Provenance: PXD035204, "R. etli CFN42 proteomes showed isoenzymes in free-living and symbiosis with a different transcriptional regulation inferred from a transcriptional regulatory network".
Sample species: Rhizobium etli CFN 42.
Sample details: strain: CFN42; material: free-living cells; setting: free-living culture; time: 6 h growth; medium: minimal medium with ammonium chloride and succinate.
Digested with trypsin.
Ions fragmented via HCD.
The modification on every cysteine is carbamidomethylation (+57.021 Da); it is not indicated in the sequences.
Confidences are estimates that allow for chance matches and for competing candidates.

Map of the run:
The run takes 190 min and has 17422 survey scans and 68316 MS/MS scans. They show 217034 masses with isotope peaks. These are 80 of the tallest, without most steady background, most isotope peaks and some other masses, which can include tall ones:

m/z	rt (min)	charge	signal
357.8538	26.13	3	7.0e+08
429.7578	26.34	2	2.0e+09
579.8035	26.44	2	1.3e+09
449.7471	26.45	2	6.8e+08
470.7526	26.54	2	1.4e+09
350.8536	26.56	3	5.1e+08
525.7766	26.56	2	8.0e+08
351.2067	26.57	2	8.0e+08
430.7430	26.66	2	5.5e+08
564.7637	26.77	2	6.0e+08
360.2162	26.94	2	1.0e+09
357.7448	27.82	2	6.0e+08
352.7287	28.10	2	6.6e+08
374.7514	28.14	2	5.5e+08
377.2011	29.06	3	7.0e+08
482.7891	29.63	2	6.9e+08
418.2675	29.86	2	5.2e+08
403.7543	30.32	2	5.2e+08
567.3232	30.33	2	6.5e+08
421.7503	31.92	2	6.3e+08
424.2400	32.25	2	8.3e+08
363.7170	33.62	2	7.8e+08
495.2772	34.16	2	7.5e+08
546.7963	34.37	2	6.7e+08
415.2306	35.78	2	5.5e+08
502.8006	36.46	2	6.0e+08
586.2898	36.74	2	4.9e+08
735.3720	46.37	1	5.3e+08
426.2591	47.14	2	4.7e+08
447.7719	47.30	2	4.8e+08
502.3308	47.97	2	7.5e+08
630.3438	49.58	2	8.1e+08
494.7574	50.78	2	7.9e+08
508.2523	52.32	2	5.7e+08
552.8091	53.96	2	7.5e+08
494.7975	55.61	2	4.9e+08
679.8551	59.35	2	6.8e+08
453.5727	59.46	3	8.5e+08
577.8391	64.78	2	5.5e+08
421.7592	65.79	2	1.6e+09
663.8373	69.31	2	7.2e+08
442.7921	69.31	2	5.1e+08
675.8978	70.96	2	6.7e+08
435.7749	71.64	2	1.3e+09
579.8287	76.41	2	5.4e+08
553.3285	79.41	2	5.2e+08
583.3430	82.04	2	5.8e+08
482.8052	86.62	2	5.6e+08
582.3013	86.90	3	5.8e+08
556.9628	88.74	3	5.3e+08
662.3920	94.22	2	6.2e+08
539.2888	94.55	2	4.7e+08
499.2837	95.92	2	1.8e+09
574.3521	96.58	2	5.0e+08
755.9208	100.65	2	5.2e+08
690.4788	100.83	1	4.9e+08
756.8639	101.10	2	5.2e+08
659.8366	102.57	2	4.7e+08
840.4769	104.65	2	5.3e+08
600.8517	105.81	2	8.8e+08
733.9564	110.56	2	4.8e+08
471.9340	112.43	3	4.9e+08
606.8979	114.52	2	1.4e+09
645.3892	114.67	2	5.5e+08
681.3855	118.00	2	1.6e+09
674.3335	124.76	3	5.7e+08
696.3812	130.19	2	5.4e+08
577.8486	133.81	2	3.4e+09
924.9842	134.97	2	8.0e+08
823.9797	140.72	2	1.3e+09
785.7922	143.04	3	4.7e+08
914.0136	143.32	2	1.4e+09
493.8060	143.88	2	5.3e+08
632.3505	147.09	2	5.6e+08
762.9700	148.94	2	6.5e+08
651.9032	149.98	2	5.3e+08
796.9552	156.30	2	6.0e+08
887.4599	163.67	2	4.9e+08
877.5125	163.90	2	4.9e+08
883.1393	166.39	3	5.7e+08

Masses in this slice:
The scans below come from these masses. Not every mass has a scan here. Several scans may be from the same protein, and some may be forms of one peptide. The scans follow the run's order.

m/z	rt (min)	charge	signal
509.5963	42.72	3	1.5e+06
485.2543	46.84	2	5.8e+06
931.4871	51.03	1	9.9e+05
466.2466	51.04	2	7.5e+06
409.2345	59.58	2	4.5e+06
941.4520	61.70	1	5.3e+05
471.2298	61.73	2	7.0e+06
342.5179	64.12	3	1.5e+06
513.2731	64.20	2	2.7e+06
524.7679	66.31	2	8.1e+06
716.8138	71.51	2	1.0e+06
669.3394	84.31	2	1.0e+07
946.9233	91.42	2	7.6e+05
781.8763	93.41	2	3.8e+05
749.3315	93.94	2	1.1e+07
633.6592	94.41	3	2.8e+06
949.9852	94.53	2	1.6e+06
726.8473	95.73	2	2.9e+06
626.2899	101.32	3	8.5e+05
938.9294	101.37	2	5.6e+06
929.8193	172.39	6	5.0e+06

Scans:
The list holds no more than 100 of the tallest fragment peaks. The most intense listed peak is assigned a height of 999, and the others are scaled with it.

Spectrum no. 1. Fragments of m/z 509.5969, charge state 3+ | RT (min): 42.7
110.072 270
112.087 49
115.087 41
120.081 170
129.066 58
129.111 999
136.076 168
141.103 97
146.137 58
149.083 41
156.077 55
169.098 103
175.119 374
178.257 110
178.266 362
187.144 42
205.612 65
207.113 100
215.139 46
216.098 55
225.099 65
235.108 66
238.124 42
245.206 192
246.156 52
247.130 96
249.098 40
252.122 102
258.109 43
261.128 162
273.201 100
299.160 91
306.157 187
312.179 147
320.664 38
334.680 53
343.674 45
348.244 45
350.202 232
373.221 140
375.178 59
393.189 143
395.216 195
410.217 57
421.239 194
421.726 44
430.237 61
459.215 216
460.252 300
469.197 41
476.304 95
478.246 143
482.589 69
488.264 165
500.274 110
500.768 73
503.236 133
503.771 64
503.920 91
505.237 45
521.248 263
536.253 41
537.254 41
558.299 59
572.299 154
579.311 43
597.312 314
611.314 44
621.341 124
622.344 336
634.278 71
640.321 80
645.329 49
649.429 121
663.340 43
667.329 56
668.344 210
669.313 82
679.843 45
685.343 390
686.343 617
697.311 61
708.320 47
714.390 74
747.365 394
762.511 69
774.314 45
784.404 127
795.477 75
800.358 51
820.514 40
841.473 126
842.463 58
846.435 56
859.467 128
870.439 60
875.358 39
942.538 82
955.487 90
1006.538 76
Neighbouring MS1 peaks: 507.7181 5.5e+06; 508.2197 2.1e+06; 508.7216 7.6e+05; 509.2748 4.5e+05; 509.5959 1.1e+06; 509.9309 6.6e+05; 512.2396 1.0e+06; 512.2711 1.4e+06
Sequence: unassigned

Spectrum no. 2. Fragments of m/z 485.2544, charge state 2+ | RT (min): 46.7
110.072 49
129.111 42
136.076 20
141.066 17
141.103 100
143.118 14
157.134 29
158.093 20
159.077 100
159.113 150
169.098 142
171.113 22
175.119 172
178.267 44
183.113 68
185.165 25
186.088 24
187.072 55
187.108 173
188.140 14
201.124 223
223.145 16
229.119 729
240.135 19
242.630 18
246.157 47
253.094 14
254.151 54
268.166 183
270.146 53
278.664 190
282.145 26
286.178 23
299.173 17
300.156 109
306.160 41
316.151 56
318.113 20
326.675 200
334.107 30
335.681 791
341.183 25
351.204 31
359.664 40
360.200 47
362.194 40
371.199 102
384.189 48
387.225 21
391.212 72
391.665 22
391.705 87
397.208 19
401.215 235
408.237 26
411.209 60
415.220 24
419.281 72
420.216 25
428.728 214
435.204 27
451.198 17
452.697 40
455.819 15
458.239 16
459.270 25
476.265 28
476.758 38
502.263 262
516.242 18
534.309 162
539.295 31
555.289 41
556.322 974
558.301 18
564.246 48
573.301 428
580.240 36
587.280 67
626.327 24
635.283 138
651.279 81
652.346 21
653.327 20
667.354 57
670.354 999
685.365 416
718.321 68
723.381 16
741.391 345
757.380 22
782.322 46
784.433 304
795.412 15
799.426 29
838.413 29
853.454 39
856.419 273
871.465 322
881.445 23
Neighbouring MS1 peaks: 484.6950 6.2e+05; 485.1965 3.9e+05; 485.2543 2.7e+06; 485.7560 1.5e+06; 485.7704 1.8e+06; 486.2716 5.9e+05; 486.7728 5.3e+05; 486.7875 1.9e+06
Sequence: LDAPATPER
ID confidence: very high, 99%
From: Xanthine dehydrogenase protein (xdhB, Q2K5J5)
Peak identities: 141.103 int AP-CO | 158.093 y1-NH3 | 159.077 int DA-CO | 169.098 int AP | 175.119 y1 | 187.072 int DA | 201.124 a2 | 229.119 b2 | 240.135 int APA | 242.630 y4-H2O^2 | 270.146 int PAT | 282.145 b3-H2O | 300.156 b3 | 326.675 y6-H2O^2 | 335.681 y6^2 | 341.183 int APAT | 362.194 y7-H2O^2 | 371.199 y7^2 | 384.189 y3-NH3 | 397.208 b4 | 401.215 y3 | 502.263 y4 | 555.289 y5-H2O | 573.301 y5 | 652.346 y6-H2O | 653.327 y6-NH3 | 670.354 y6 | 723.381 y7-H2O | 741.391 y7 | 838.413 y8-H2O | 856.419 y8
Likely interfering peptide: VSVEPVNAR (2+, m/z 485.77): 187.108 b2 | 246.157 y2 | 286.178 b3 | 360.200 y3 | 415.220 b4 | 459.270 y4 | 556.322 y5 | 685.365 y6 | 784.433 y7 | 871.465 y8

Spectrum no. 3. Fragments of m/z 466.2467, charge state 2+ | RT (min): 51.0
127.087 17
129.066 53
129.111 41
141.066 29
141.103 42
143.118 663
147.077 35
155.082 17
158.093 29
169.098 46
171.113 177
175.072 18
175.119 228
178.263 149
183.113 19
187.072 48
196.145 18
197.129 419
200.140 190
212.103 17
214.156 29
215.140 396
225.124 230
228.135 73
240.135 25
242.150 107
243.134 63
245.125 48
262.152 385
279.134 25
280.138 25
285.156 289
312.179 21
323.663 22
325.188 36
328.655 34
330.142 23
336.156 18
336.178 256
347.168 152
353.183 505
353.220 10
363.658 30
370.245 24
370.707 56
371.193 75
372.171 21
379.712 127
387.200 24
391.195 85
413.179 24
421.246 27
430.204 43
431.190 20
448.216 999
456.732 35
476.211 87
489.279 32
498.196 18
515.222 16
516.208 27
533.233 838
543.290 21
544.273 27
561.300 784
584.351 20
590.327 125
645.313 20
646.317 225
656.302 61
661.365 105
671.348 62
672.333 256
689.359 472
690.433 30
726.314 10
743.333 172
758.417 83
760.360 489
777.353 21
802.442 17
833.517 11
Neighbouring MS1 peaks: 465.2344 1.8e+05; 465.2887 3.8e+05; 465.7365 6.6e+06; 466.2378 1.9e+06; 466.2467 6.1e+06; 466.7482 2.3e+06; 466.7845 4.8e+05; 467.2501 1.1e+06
Sequence: ELQLGESR
ID confidence: very high, 99%
From: Hypothetical conserved protein (RHE_CH01912, Q2K8Y8)
Peak identities: 158.093 y1-NH3 | 175.119 y1 | 187.072 int GE | 214.156 int LQ-CO | 215.140 a2 | 225.124 b2-H2O | 242.150 int LQ | 243.134 b2 | 245.125 y2-NH3 | 262.152 y2 | 336.178 y6-H2O^2 | 353.183 b3-H2O | 371.193 b3 | 391.195 y3 | 430.204 y4-H2O | 431.190 y4-NH3 | 448.216 y4 | 543.290 y5-H2O | 544.273 y5-NH3 | 561.300 y5 | 671.348 y6-H2O | 672.333 y6-NH3 | 689.359 y6 | 802.442 y7
Likely interfering peptide: GINLGEGDR (2+, m/z 465.74): 171.113 b2 | 285.156 b3 | 347.168 y3 | 476.211 y4 | 533.233 y5 | 646.317 y6 | 760.360 y7

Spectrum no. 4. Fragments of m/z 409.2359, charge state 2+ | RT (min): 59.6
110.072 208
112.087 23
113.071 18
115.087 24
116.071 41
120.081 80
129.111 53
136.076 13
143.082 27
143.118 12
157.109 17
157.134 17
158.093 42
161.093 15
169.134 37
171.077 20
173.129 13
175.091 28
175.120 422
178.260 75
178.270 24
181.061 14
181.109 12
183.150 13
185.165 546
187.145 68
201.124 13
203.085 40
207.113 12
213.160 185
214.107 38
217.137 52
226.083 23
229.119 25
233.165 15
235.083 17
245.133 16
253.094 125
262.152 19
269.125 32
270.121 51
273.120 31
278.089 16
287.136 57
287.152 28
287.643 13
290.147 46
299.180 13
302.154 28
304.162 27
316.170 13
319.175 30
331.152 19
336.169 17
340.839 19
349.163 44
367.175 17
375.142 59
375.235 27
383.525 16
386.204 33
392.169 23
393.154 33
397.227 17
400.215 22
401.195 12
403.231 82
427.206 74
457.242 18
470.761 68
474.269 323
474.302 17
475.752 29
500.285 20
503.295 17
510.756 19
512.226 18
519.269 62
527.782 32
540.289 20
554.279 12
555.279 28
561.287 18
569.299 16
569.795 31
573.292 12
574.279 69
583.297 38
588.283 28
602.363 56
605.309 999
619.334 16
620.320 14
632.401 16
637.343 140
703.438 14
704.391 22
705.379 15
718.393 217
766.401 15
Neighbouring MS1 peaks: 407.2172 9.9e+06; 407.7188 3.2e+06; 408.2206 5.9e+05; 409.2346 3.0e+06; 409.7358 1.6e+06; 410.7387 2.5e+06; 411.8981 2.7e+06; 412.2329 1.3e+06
Sequence: VLMAVER
ID confidence: very high, 98%
From: Xanthine dehydrogenase protein (xdhB, Q2K5J5)
Peak identities: 112.087 R-NH3 immonium | 157.109 y1-H2O | 158.093 y1-NH3 | 175.091 int MA-CO | 175.120 y1 | 185.165 a2 | 201.124 int VE-CO | 203.085 int MA | 213.160 b2 | 217.137 int LM-CO | 229.119 int VE | 245.133 int LM | 287.136 y2-NH3 | 302.154 int MAV | 304.162 y2 | 316.170 int LMA | 386.204 y3-NH3 | 397.227 b4-H2O | 403.231 y3 | 457.242 y4-NH3 | 474.269 y4 | 588.283 y5-NH3 | 605.309 y5 | 718.393 y6

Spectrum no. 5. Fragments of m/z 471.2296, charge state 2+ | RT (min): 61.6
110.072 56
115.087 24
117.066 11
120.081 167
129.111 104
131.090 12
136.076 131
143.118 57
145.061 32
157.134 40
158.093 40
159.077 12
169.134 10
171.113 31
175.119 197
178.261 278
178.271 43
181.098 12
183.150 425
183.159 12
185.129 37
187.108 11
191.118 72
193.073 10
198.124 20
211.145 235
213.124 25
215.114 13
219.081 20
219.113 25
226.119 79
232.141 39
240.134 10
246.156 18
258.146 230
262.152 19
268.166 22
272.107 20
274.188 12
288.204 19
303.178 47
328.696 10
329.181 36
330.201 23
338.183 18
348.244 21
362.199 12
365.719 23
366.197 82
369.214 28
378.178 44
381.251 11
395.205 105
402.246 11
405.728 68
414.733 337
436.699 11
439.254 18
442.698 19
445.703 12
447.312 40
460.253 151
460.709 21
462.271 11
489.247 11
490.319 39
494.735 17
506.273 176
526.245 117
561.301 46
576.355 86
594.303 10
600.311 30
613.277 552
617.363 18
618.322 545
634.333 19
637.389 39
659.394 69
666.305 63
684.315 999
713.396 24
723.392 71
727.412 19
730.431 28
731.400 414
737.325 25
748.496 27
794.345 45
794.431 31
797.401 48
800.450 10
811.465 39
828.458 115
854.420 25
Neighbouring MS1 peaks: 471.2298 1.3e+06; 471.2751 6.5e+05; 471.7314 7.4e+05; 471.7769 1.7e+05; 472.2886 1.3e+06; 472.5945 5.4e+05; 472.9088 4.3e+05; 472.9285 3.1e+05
Sequence: SGIASMYGR
ID confidence: very high, 99%
From: Hypothetical conserved protein (RHE_CH01912, Q2K8Y8)
Peak identities: 117.066 a2 | 136.076 Y immonium | 145.061 b2 | 158.093 y1-NH3 | 175.119 y1 | 215.114 y2-NH3 | 232.141 y2 | 240.134 b3-H2O | 258.146 b3 | 329.181 b4 | 378.178 y3-NH3 | 395.205 y3 | 526.245 y4 | 613.277 y5 | 666.305 y6-H2O | 684.315 y6 | 797.401 y7 | 854.420 y8

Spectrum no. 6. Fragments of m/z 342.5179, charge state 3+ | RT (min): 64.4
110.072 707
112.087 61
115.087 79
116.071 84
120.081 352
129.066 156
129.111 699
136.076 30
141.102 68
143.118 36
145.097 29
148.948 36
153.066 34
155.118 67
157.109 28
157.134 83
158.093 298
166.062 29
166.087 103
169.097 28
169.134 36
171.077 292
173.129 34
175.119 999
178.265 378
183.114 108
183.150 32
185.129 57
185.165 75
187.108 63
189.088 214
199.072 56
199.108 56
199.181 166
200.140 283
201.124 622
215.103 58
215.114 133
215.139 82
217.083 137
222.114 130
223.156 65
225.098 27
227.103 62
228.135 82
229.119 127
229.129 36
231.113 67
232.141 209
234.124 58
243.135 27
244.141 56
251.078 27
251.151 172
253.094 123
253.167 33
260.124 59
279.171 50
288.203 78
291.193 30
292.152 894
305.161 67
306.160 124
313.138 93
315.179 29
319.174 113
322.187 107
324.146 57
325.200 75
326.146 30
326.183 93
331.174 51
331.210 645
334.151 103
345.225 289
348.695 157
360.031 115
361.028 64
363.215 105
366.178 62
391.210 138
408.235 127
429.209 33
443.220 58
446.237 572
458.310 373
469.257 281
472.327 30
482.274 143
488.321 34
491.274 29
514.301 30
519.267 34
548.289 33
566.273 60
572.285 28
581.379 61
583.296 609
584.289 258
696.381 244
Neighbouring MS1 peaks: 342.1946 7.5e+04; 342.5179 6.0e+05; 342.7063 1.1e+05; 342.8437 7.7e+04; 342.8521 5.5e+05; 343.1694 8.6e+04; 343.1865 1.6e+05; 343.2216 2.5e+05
Sequence: TDILHDVGR
ID confidence: very high, 99%
From: Xanthine dehydrogenase protein (xdhB, Q2K5J5)
Peak identities: 110.072 H immonium | 112.087 R-NH3 immonium | 157.109 y1-H2O | 158.093 y1-NH3 | 175.119 y1 | 187.108 int DV-CO | 189.088 a2 | 199.072 b2-H2O | 201.124 int DI-CO | 215.103 int DV | 215.114 y2-NH3 | 217.083 b2 | 223.156 int LH-CO | 225.098 int HD-CO | 229.119 int DI | 232.141 y2 | 251.151 int LH | 253.094 int HD | 292.152 y5^2 | 331.210 y3 | 348.695 y6^2 | 366.178 int LHD | 429.209 y4-NH3 | 446.237 y4 | 566.273 y5-NH3 | 583.296 y5 | 696.381 y6

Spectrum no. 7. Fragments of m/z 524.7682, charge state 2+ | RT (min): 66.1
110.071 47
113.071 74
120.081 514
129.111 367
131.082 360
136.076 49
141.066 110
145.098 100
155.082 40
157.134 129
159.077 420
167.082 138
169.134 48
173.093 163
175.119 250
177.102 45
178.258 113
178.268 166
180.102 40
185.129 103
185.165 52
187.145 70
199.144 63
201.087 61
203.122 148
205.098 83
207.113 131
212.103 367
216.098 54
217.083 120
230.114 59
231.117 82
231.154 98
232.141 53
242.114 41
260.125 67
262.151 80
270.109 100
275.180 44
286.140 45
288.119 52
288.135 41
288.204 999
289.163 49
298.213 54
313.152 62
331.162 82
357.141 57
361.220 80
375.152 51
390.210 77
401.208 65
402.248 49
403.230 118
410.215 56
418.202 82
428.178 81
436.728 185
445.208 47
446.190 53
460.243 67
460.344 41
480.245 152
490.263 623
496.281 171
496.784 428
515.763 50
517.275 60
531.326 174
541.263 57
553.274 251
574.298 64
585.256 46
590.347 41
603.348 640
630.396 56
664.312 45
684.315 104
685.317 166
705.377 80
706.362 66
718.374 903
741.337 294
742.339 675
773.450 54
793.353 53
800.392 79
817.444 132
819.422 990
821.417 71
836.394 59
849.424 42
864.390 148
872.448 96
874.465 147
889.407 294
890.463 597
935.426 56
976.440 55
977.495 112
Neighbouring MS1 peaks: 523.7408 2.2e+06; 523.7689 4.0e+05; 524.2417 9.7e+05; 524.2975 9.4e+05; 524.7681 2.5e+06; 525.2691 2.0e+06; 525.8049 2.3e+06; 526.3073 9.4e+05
Sequence: ASATDISDLR
ID confidence: very high, 99%
From: Probable transcriptional regulator protein, GntR family (RHE_PF00043, Q2JZP9)
Peak identities: 131.082 a2 | 141.066 b2-H2O | 145.098 int AT-CO | 155.082 int AT-H2O | 159.077 b2 | 173.093 int AT | 175.119 y1 | 212.103 b3-H2O | 217.083 int TD | 230.114 b3 | 242.114 int SAT-H2O | 260.125 int SAT | 270.109 int ATD-H2O | 288.119 int ATD | 288.204 y2 | 313.152 b4-H2O | 331.162 b4 | 375.152 int SATD | 401.208 y7-H2O^2 | 403.230 y3 | 410.215 y7^2 | 428.178 b5-H2O | 436.728 y8-H2O^2 | 446.190 b5 | 480.245 y9-H2O^2 | 490.263 y4 | 515.763 precursor-H2O^2 | 541.263 b6-H2O | 603.348 y5 | 718.374 y6 | 819.422 y7 | 872.448 y8-H2O | 890.463 y8 | 977.495 y9

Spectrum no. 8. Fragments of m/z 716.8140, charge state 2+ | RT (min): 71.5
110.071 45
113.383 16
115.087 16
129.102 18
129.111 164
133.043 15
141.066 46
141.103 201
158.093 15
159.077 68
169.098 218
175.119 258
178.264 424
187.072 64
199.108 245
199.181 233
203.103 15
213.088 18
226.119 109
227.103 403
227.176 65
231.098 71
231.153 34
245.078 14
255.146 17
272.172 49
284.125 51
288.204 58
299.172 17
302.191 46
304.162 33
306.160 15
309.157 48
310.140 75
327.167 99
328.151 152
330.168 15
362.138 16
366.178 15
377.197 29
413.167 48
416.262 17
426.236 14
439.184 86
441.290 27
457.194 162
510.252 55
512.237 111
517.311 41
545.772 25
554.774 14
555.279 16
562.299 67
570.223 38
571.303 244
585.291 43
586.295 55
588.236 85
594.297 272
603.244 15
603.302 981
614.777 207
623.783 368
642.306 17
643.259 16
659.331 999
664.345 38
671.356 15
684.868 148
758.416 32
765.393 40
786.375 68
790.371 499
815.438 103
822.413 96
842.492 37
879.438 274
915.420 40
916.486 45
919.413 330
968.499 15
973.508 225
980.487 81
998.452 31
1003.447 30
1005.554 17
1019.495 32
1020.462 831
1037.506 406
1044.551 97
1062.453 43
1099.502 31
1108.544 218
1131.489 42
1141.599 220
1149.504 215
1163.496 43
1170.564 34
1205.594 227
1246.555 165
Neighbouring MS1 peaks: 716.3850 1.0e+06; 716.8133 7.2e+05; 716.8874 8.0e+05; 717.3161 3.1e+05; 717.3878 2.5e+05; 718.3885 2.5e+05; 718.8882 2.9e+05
Sequence: GEPETEMPNAAMR
ID confidence: very high, 99%
From: Xanthine dehydrogenase protein (xdhB, Q2K5J5)
Peak identities: 158.093 y1-NH3 | 159.077 a2 | 175.119 y1 | 187.072 b2 | 284.125 b3 | 306.160 y2 | 310.140 int PET-H2O | 328.151 int PET | 330.168 y6^2 | 362.138 int TEM | 377.197 y3 | 413.167 b4 | 457.194 int EPET | 588.236 int PETEM | 614.777 y11-H2O^2 | 623.783 y11^2 | 642.306 y6-NH3 | 643.259 b6 | 659.331 y6 | 790.371 y7 | 919.413 y8 | 1020.462 y9 | 1131.489 y10-H2O | 1149.504 y10 | 1246.555 y11
Likely interfering peptide: LIPAGTGGTM(+15.99)TQIR (2+, m/z 716.39): 227.176 b2 | 288.204 y2 | 416.262 y3 | 517.311 y4 | 664.345 y5 | 765.393 y6 | 822.413 y7 | 879.438 y8 | 980.487 y9 | 1037.506 y10 | 1108.544 y11 | 1205.594 y12

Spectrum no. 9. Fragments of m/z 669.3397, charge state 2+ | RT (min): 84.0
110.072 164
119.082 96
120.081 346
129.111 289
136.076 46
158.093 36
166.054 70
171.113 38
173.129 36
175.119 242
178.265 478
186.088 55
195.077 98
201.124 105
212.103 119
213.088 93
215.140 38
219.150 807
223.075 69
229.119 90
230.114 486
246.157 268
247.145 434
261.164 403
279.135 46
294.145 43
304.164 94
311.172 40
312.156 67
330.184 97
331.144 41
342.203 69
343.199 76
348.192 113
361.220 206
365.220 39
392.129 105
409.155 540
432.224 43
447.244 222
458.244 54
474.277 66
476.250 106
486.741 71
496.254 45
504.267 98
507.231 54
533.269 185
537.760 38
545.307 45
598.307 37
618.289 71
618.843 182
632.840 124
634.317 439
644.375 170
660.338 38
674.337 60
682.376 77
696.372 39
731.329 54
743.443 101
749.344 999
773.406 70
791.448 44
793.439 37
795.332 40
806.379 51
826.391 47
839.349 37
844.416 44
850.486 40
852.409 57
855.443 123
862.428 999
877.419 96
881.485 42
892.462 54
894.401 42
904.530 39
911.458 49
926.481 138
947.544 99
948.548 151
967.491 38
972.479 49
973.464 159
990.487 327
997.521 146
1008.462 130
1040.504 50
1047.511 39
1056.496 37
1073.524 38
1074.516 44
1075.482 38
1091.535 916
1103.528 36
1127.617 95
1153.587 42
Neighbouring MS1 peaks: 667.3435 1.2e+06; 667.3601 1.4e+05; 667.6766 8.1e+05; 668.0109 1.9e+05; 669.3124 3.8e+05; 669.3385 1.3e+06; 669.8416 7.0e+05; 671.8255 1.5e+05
Sequence: FVTQIDTGDSVR
ID confidence: very high, 99%
From: Hypothetical conserved protein (RHE_CH01912, Q2K8Y8)
Peak identities: 120.081 F immonium | 158.093 y1-NH3 | 173.129 int VT-CO | 175.119 y1 | 201.124 int VT | 212.103 int TQ-H2O | 219.150 a2 | 229.119 int ID | 230.114 int TQ | 247.145 b2 | 330.184 b3-H2O | 343.199 int TQI | 348.192 b3 | 361.220 y3 | 458.244 b4-H2O | 476.250 b4 | 486.741 y9-H2O^2 | 533.269 y5 | 537.760 y10-NH3^2 | 634.317 y6 | 660.338 precursor-H2O^2 | 731.329 y7-H2O | 749.344 y7 | 844.416 b8-H2O | 862.428 b8 | 972.479 y9-H2O | 973.464 y9-NH3 | 990.487 y9 | 1073.524 y10-H2O | 1074.516 y10-NH3 | 1091.535 y10

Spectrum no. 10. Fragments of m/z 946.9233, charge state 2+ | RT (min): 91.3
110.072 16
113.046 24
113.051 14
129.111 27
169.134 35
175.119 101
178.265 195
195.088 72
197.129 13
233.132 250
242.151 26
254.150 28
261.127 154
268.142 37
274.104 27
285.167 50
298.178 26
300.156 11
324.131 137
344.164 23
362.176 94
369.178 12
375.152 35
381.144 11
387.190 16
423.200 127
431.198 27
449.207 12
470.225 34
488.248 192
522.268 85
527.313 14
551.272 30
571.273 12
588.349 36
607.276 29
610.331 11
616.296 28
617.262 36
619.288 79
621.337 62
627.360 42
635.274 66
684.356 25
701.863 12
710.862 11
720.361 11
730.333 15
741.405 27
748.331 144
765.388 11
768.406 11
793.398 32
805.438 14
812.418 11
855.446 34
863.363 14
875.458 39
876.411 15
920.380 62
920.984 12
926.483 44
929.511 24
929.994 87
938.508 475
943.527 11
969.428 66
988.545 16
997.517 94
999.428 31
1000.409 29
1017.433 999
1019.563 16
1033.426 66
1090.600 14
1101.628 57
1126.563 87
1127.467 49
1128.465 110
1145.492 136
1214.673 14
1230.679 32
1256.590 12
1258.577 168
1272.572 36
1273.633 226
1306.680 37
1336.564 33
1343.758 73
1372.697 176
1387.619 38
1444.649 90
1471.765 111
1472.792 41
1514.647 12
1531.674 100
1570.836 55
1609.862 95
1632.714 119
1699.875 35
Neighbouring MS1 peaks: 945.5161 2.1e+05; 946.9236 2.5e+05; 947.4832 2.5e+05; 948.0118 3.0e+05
Sequence: M(+15.99)ITSGELQPGDEMPSER
ID confidence: very high, 99%
From: Probable transcriptional regulator protein, GntR family (RHE_PF00043, Q2JZP9)
Peak identities: 175.119 y1 | 197.129 b2-CH4SO | 233.132 a2 | 242.151 int LQ | 261.127 b2 | 274.104 int SGE | 298.178 b3-CH4SO | 300.156 int GEL | 344.164 b3-H2O | 362.176 b3 | 375.152 int TSGE | 387.190 int SGEL | 431.198 b4-H2O | 449.207 b4 | 488.248 y4 | 571.273 b6-CH4SO | 607.276 a6 | 617.262 b6-H2O | 619.288 y5 | 635.274 b6 | 684.356 b7-CH4SO | 748.331 y6 | 812.418 b8-CH4SO | 863.363 y7 | 876.411 b8 | 920.380 y8 | 999.428 y9-H2O | 1000.409 y9-NH3 | 1017.433 y9 | 1258.577 y11 | 1387.619 y12 | 1444.649 y13 | 1514.647 y14-NH3 | 1531.674 y14 | 1632.714 y15
Likely interfering peptide: QRHEIELIASENIVSR (2+, m/z 947.51): 285.167 b2 | 551.272 b4 | 588.349 y5 | 793.398 b6 | 875.458 y8 | 988.545 y9 | 1019.563 b8 | 1090.600 b9 | 1101.628 y10 | 1230.679 y11 | 1306.680 b11 | 1343.758 y12 | 1472.792 y13 | 1609.862 y14

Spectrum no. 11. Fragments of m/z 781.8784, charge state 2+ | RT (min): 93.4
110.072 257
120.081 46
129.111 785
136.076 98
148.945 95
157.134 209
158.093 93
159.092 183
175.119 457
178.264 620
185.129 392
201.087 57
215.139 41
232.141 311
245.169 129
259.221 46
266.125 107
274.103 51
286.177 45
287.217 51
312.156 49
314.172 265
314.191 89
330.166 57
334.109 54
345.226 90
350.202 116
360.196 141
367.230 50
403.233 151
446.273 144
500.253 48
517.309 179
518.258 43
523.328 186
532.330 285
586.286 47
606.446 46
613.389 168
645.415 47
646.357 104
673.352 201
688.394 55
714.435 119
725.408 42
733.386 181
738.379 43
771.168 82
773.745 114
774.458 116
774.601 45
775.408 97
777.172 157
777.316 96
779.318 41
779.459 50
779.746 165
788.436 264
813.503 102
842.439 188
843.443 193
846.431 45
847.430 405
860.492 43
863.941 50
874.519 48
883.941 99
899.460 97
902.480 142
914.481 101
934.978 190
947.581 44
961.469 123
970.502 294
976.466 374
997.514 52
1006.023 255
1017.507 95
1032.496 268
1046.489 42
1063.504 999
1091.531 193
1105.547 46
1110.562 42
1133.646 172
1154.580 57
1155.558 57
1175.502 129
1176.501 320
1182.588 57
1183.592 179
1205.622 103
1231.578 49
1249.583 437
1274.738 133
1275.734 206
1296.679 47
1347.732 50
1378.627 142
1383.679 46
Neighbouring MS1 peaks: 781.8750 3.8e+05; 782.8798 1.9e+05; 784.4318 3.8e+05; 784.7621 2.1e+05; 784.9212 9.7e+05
Sequence: LAEWSENSEATIGR
ID confidence: very high, 99%
From: Xanthine dehydrogenase protein (xdhB, Q2K5J5)
Peak identities: 157.134 a2 | 158.093 y1-NH3 | 159.092 W immonium | 175.119 y1 | 185.129 b2 | 232.141 y2 | 286.177 a3 | 314.172 b3 | 345.226 y3 | 446.273 y4 | 500.253 b4 | 517.309 y5 | 646.357 y6 | 733.386 y7 | 847.430 y8 | 976.466 y9 | 1063.504 y10 | 1231.578 y11-H2O | 1249.583 y11 | 1378.627 y12

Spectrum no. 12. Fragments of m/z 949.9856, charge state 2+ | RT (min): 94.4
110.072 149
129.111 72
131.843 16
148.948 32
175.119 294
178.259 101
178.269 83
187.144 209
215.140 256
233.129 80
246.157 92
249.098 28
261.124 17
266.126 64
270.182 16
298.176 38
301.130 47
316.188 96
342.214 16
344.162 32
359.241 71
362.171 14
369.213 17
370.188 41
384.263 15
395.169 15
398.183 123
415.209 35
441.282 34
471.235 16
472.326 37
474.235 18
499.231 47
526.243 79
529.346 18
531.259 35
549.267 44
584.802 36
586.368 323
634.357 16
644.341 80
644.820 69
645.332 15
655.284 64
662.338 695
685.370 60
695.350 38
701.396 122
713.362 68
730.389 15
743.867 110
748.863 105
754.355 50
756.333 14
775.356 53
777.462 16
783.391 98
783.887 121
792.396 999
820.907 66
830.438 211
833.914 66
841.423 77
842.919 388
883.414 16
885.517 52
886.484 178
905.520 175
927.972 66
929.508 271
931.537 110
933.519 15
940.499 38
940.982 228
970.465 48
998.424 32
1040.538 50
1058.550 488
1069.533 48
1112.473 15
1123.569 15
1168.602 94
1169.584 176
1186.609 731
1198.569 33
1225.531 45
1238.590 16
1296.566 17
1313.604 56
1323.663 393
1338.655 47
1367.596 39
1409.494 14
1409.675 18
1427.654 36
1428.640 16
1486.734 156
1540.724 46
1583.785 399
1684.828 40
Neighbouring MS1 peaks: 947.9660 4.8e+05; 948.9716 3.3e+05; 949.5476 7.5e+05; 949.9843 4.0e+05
Sequence: TLTPYHQEVEDNIIAR
ID confidence: very high, 99%
From: Xanthine dehydrogenase protein (xdhB, Q2K5J5)
Peak identities: 110.072 H immonium | 175.119 y1 | 187.144 a2 | 215.140 b2 | 233.129 int PY-CO | 246.157 y2 | 261.124 int PY | 266.126 int HQ | 298.176 b3-H2O | 301.130 int YH | 316.188 b3 | 342.214 y3-NH3 | 344.162 int TPY-H2O | 359.241 y3 | 362.171 int TPY | 395.169 int HQE | 398.183 int PYH | 472.326 y4 | 499.231 int TPYH | 526.243 int PYHQ | 584.802 y10-H2O^2 | 586.368 y5 | 655.284 int PYHQE | 662.338 y11^2 | 685.370 a6 | 695.350 b6-H2O | 701.396 y6 | 713.362 b6 | 743.867 y12^2 | 754.355 int PYHQEV | 783.391 y13-H2O^2 | 783.887 y13-NH3^2 | 792.396 y13^2 | 830.438 y7 | 833.914 y14-H2O^2 | 841.423 b7 | 842.919 y14^2 | 929.508 y8 | 940.982 precursor-H2O^2 | 970.465 b8 | 1040.538 y9-H2O | 1058.550 y9 | 1069.533 b9 | 1168.602 y10-H2O | 1169.584 y10-NH3 | 1186.609 y10 | 1198.569 b10 | 1296.566 b11-NH3 | 1313.604 b11 | 1323.663 y11 | 1427.654 b12 | 1486.734 y12 | 1540.724 b13 | 1583.785 y13 | 1684.828 y14

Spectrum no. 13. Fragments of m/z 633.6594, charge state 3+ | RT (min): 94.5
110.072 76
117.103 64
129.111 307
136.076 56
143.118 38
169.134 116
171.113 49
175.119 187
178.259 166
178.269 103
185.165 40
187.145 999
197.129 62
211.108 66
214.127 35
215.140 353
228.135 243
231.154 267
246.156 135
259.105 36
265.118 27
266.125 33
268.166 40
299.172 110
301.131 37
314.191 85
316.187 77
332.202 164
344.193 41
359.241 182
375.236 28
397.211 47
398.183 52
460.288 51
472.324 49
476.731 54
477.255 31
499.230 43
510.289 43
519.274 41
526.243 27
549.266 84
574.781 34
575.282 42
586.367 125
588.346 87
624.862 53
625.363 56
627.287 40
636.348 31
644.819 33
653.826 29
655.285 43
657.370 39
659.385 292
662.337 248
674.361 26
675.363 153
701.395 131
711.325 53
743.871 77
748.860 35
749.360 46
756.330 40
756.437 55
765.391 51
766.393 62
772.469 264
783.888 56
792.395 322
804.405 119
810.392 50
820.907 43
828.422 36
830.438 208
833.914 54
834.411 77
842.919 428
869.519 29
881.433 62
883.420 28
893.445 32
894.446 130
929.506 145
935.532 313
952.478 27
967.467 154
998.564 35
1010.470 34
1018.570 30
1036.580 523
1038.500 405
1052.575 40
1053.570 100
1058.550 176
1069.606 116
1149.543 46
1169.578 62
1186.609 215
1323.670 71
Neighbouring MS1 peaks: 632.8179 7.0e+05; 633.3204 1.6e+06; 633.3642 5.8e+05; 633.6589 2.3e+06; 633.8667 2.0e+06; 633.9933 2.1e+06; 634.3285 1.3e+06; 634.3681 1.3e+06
The same neutral mass as scan 12, at another charge and at about the same time. Recurring here: scan 12's y8, y9, y10, y11, y11^2, y12^2, y13^2 and y14^2.
Sequence: TLTPYHQEVEDNIIAR
ID confidence: very high, 99%
From: Xanthine dehydrogenase protein (xdhB, Q2K5J5)
Peak identities: 110.072 H immonium | 136.076 Y immonium | 175.119 y1 | 187.145 a2 | 197.129 b2-H2O | 215.140 b2 | 246.156 y2 | 266.125 int HQ | 301.131 int YH | 316.187 b3 | 359.241 y3 | 398.183 int PYH | 472.324 y4 | 476.731 b8-H2O^2 | 499.230 int TPYH | 526.243 int PYHQ | 586.367 y5 | 653.826 y11-NH3^2 | 655.285 int PYHQE | 662.337 y11^2 | 701.395 y6 | 743.871 y12^2 | 783.888 y13-NH3^2 | 792.395 y13^2 | 830.438 y7 | 833.914 y14-H2O^2 | 834.411 y14-NH3^2 | 842.919 y14^2 | 929.506 y8 | 1058.550 y9 | 1169.578 y10-NH3 | 1186.609 y10 | 1323.670 y11
Likely interfering peptide: VQAYEGVCIAR (2+, m/z 633.32): 228.135 b2 | 299.172 b3 | 519.274 y4 | 675.363 y6 | 804.405 y7 | 967.467 y8 | 1038.500 y9

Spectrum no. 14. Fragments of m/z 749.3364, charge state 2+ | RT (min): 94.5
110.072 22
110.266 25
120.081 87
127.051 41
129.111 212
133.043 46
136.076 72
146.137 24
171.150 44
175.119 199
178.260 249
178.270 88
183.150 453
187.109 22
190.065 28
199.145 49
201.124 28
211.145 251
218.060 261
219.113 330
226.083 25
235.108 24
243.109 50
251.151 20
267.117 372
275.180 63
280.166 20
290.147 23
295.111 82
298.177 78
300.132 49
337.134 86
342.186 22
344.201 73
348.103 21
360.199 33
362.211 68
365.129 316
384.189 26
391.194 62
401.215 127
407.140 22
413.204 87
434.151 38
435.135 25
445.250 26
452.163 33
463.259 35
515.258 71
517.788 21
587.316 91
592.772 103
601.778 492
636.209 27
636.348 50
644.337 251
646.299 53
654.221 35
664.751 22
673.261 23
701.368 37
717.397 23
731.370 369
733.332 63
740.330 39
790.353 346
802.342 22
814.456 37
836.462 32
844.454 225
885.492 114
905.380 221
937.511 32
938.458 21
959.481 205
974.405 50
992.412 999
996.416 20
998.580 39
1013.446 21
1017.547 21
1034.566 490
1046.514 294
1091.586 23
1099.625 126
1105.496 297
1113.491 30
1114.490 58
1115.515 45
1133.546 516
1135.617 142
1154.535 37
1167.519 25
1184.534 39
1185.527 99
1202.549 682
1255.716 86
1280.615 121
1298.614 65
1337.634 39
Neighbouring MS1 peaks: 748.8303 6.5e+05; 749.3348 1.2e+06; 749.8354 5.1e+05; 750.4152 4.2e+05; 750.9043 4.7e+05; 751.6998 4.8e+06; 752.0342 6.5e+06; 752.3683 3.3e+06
Sequence: CGFSSDLSGPVTDR
ID confidence: very high, 99%
From: Xanthine dehydrogenase protein (xdhB, Q2K5J5)
Peak identities: 120.081 F immonium | 133.043 a1 | 175.119 y1 | 190.065 a2 | 218.060 b2 | 280.166 int PVT-H2O | 290.147 y2 | 298.177 int PVT | 337.134 a3 | 365.129 b3 | 391.194 y3 | 413.204 int PVTD | 434.151 b4-H2O | 452.163 b4 | 587.316 y5 | 636.209 b6-H2O | 644.337 y6 | 654.221 b6 | 731.370 y7 | 740.330 precursor-H2O^2 | 844.454 y8 | 959.481 y9 | 1046.514 y10 | 1133.546 y11 | 1280.615 y12 | 1337.634 y13
Likely interfering peptide: NQGVTIAIQNGGGLR (2+, m/z 749.41): 243.109 b2 | 300.132 b3 | 701.368 y7 | 814.456 y8 | 885.492 y9 | 998.580 y10 | 1099.625 y11 | 1255.716 y13

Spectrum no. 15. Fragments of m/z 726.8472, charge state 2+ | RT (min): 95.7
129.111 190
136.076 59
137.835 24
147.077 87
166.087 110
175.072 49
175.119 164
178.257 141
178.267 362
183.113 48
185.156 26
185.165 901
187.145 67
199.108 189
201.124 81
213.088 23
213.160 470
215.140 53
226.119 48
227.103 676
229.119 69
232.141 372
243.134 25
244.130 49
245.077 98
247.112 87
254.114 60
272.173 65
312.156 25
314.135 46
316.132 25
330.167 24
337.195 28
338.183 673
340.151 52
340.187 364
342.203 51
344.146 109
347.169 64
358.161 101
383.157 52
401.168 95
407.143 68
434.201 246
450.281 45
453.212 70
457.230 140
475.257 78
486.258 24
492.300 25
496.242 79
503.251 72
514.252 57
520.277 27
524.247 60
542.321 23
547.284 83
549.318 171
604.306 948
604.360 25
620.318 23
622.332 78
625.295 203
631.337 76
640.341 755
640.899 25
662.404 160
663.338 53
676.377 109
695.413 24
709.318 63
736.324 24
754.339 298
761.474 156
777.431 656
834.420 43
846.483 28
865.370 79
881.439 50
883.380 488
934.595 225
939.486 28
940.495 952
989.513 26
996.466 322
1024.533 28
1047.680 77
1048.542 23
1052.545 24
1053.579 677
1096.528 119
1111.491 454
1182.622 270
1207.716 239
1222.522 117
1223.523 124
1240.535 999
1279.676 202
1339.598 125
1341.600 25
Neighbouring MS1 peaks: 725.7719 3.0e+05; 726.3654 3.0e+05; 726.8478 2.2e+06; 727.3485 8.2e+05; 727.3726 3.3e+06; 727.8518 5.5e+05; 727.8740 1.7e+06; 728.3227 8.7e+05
Sequence: IVEDLEETADYR
ID confidence: very high, 99%
From: Xanthine dehydrogenase protein (xdhB, Q2K5J5)
Peak identities: 136.076 Y immonium | 175.119 y1 | 185.165 a2 | 213.160 b2 | 338.183 y2 | 340.151 int EDL-H2O | 342.203 b3 | 344.146 int VED | 358.161 int EDL | 453.212 y3 | 457.230 b4 | 524.247 y4 | 625.295 y5 | 736.324 y6-H2O | 754.339 y6 | 865.370 y7-H2O | 883.380 y7 | 996.466 y8 | 1111.491 y9 | 1222.522 y10-H2O | 1223.523 y10-H2O 13C | 1240.535 y10 | 1339.598 y11

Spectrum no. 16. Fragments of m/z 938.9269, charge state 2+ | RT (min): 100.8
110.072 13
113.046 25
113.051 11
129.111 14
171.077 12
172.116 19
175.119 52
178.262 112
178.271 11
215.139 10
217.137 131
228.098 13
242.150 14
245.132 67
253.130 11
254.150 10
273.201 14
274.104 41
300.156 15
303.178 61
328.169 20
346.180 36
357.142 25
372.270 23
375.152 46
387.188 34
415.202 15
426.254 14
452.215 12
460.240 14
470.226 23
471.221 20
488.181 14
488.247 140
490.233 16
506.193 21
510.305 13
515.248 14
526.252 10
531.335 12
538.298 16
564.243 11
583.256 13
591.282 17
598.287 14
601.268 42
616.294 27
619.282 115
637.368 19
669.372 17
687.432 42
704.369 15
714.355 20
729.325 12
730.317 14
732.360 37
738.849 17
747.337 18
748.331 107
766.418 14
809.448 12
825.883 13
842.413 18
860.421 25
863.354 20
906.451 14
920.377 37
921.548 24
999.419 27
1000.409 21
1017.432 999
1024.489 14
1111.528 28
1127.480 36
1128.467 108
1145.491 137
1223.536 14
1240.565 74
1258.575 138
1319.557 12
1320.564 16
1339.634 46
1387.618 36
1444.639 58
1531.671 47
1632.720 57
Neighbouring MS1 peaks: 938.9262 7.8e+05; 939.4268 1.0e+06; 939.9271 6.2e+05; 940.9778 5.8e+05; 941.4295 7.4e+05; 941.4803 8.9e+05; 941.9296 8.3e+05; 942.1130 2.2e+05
Compared with scan 10, this peptide measures about 15.99 Da lighter. Shared peaks include scan 10's y6, y7, y8, y9, y12, y13, y14 and y15. Moved by the same mass: that scan's b2 to 245.132, b3 to 346.180, b6 to 619.282, b8 to 860.421.
Sequence: MITSGELQPGDEMPSER
ID confidence: very high, 99%
From: Probable transcriptional regulator protein, GntR family (RHE_PF00043, Q2JZP9)
Peak identities: 175.119 y1 | 215.139 int IT | 217.137 a2 | 242.150 int LQ | 245.132 b2 | 274.104 int SGE | 300.156 int GEL | 328.169 b3-H2O | 346.180 b3 | 375.152 int TSGE | 387.188 int SGEL | 415.202 b4-H2O | 471.221 y4-NH3 | 488.247 y4 | 490.233 b5 | 564.243 y10-H2O^2 | 591.282 a6 | 601.268 b6-H2O | 619.282 b6 | 704.369 a7 | 714.355 b7-H2O | 730.317 y6-H2O | 732.360 b7 | 748.331 y6 | 842.413 b8-H2O | 860.421 b8 | 863.354 y7 | 920.377 y8 | 999.419 y9-H2O | 1000.409 y9-NH3 | 1017.432 y9 | 1127.480 y10-H2O | 1128.467 y10-NH3 | 1145.491 y10 | 1240.565 b12-H2O | 1258.575 b12 | 1387.618 y12 | 1444.639 y13 | 1531.671 y14 | 1632.720 y15

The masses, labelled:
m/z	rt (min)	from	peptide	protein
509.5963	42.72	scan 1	unassigned	-
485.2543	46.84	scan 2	LDAPATPER	xdhB
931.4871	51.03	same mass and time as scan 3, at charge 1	ELQLGESR	Hypothetical conserved protein (Q2K8Y8)
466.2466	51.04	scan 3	ELQLGESR	Hypothetical conserved protein (Q2K8Y8)
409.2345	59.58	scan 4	VLMAVER	xdhB
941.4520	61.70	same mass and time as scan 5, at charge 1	SGIASMYGR	Hypothetical conserved protein (Q2K8Y8)
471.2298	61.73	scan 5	SGIASMYGR	Hypothetical conserved protein (Q2K8Y8)
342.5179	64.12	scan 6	TDILHDVGR	xdhB
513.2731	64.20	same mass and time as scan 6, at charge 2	TDILHDVGR	xdhB
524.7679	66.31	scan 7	ASATDISDLR	Probable transcriptional regulator protein, GntR family (Q2JZP9)
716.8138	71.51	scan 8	GEPETEMPNAAMR	xdhB
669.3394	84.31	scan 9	FVTQIDTGDSVR	Hypothetical conserved protein (Q2K8Y8)
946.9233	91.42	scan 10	M(+15.99)ITSGELQPGDEMPSER	Probable transcriptional regulator protein, GntR family (Q2JZP9)
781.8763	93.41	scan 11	LAEWSENSEATIGR	xdhB
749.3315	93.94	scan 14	CGFSSDLSGPVTDR	xdhB
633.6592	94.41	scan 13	TLTPYHQEVEDNIIAR	xdhB
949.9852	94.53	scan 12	TLTPYHQEVEDNIIAR	xdhB
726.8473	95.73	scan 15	IVEDLEETADYR	xdhB
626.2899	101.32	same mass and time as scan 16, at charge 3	MITSGELQPGDEMPSER	Probable transcriptional regulator protein, GntR family (Q2JZP9)
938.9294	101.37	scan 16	MITSGELQPGDEMPSER	Probable transcriptional regulator protein, GntR family (Q2JZP9)
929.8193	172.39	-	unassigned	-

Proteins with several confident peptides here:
- Scans 2, 4, 6, 8, 11, 12, 13, 14 and 15: 8 peptides of Xanthine dehydrogenase protein (xdhB, Q2K5J5). These scans cover residues 164-176, 313-326, 401-428, 645-653, 712-725 and 760-775 of its 779 residues.
- Scans 3, 5 and 9: 3 peptides of Hypothetical conserved protein (RHE_CH01912, Q2K8Y8). These scans cover residues 51-59, 78-89 and 144-151 of its 278 residues.
- Scans 7, 10 and 16: 2 peptides of Probable transcriptional regulator protein, GntR family (RHE_PF00043, Q2JZP9). These scans cover residues 24-40 and 125-134 of its 234 residues.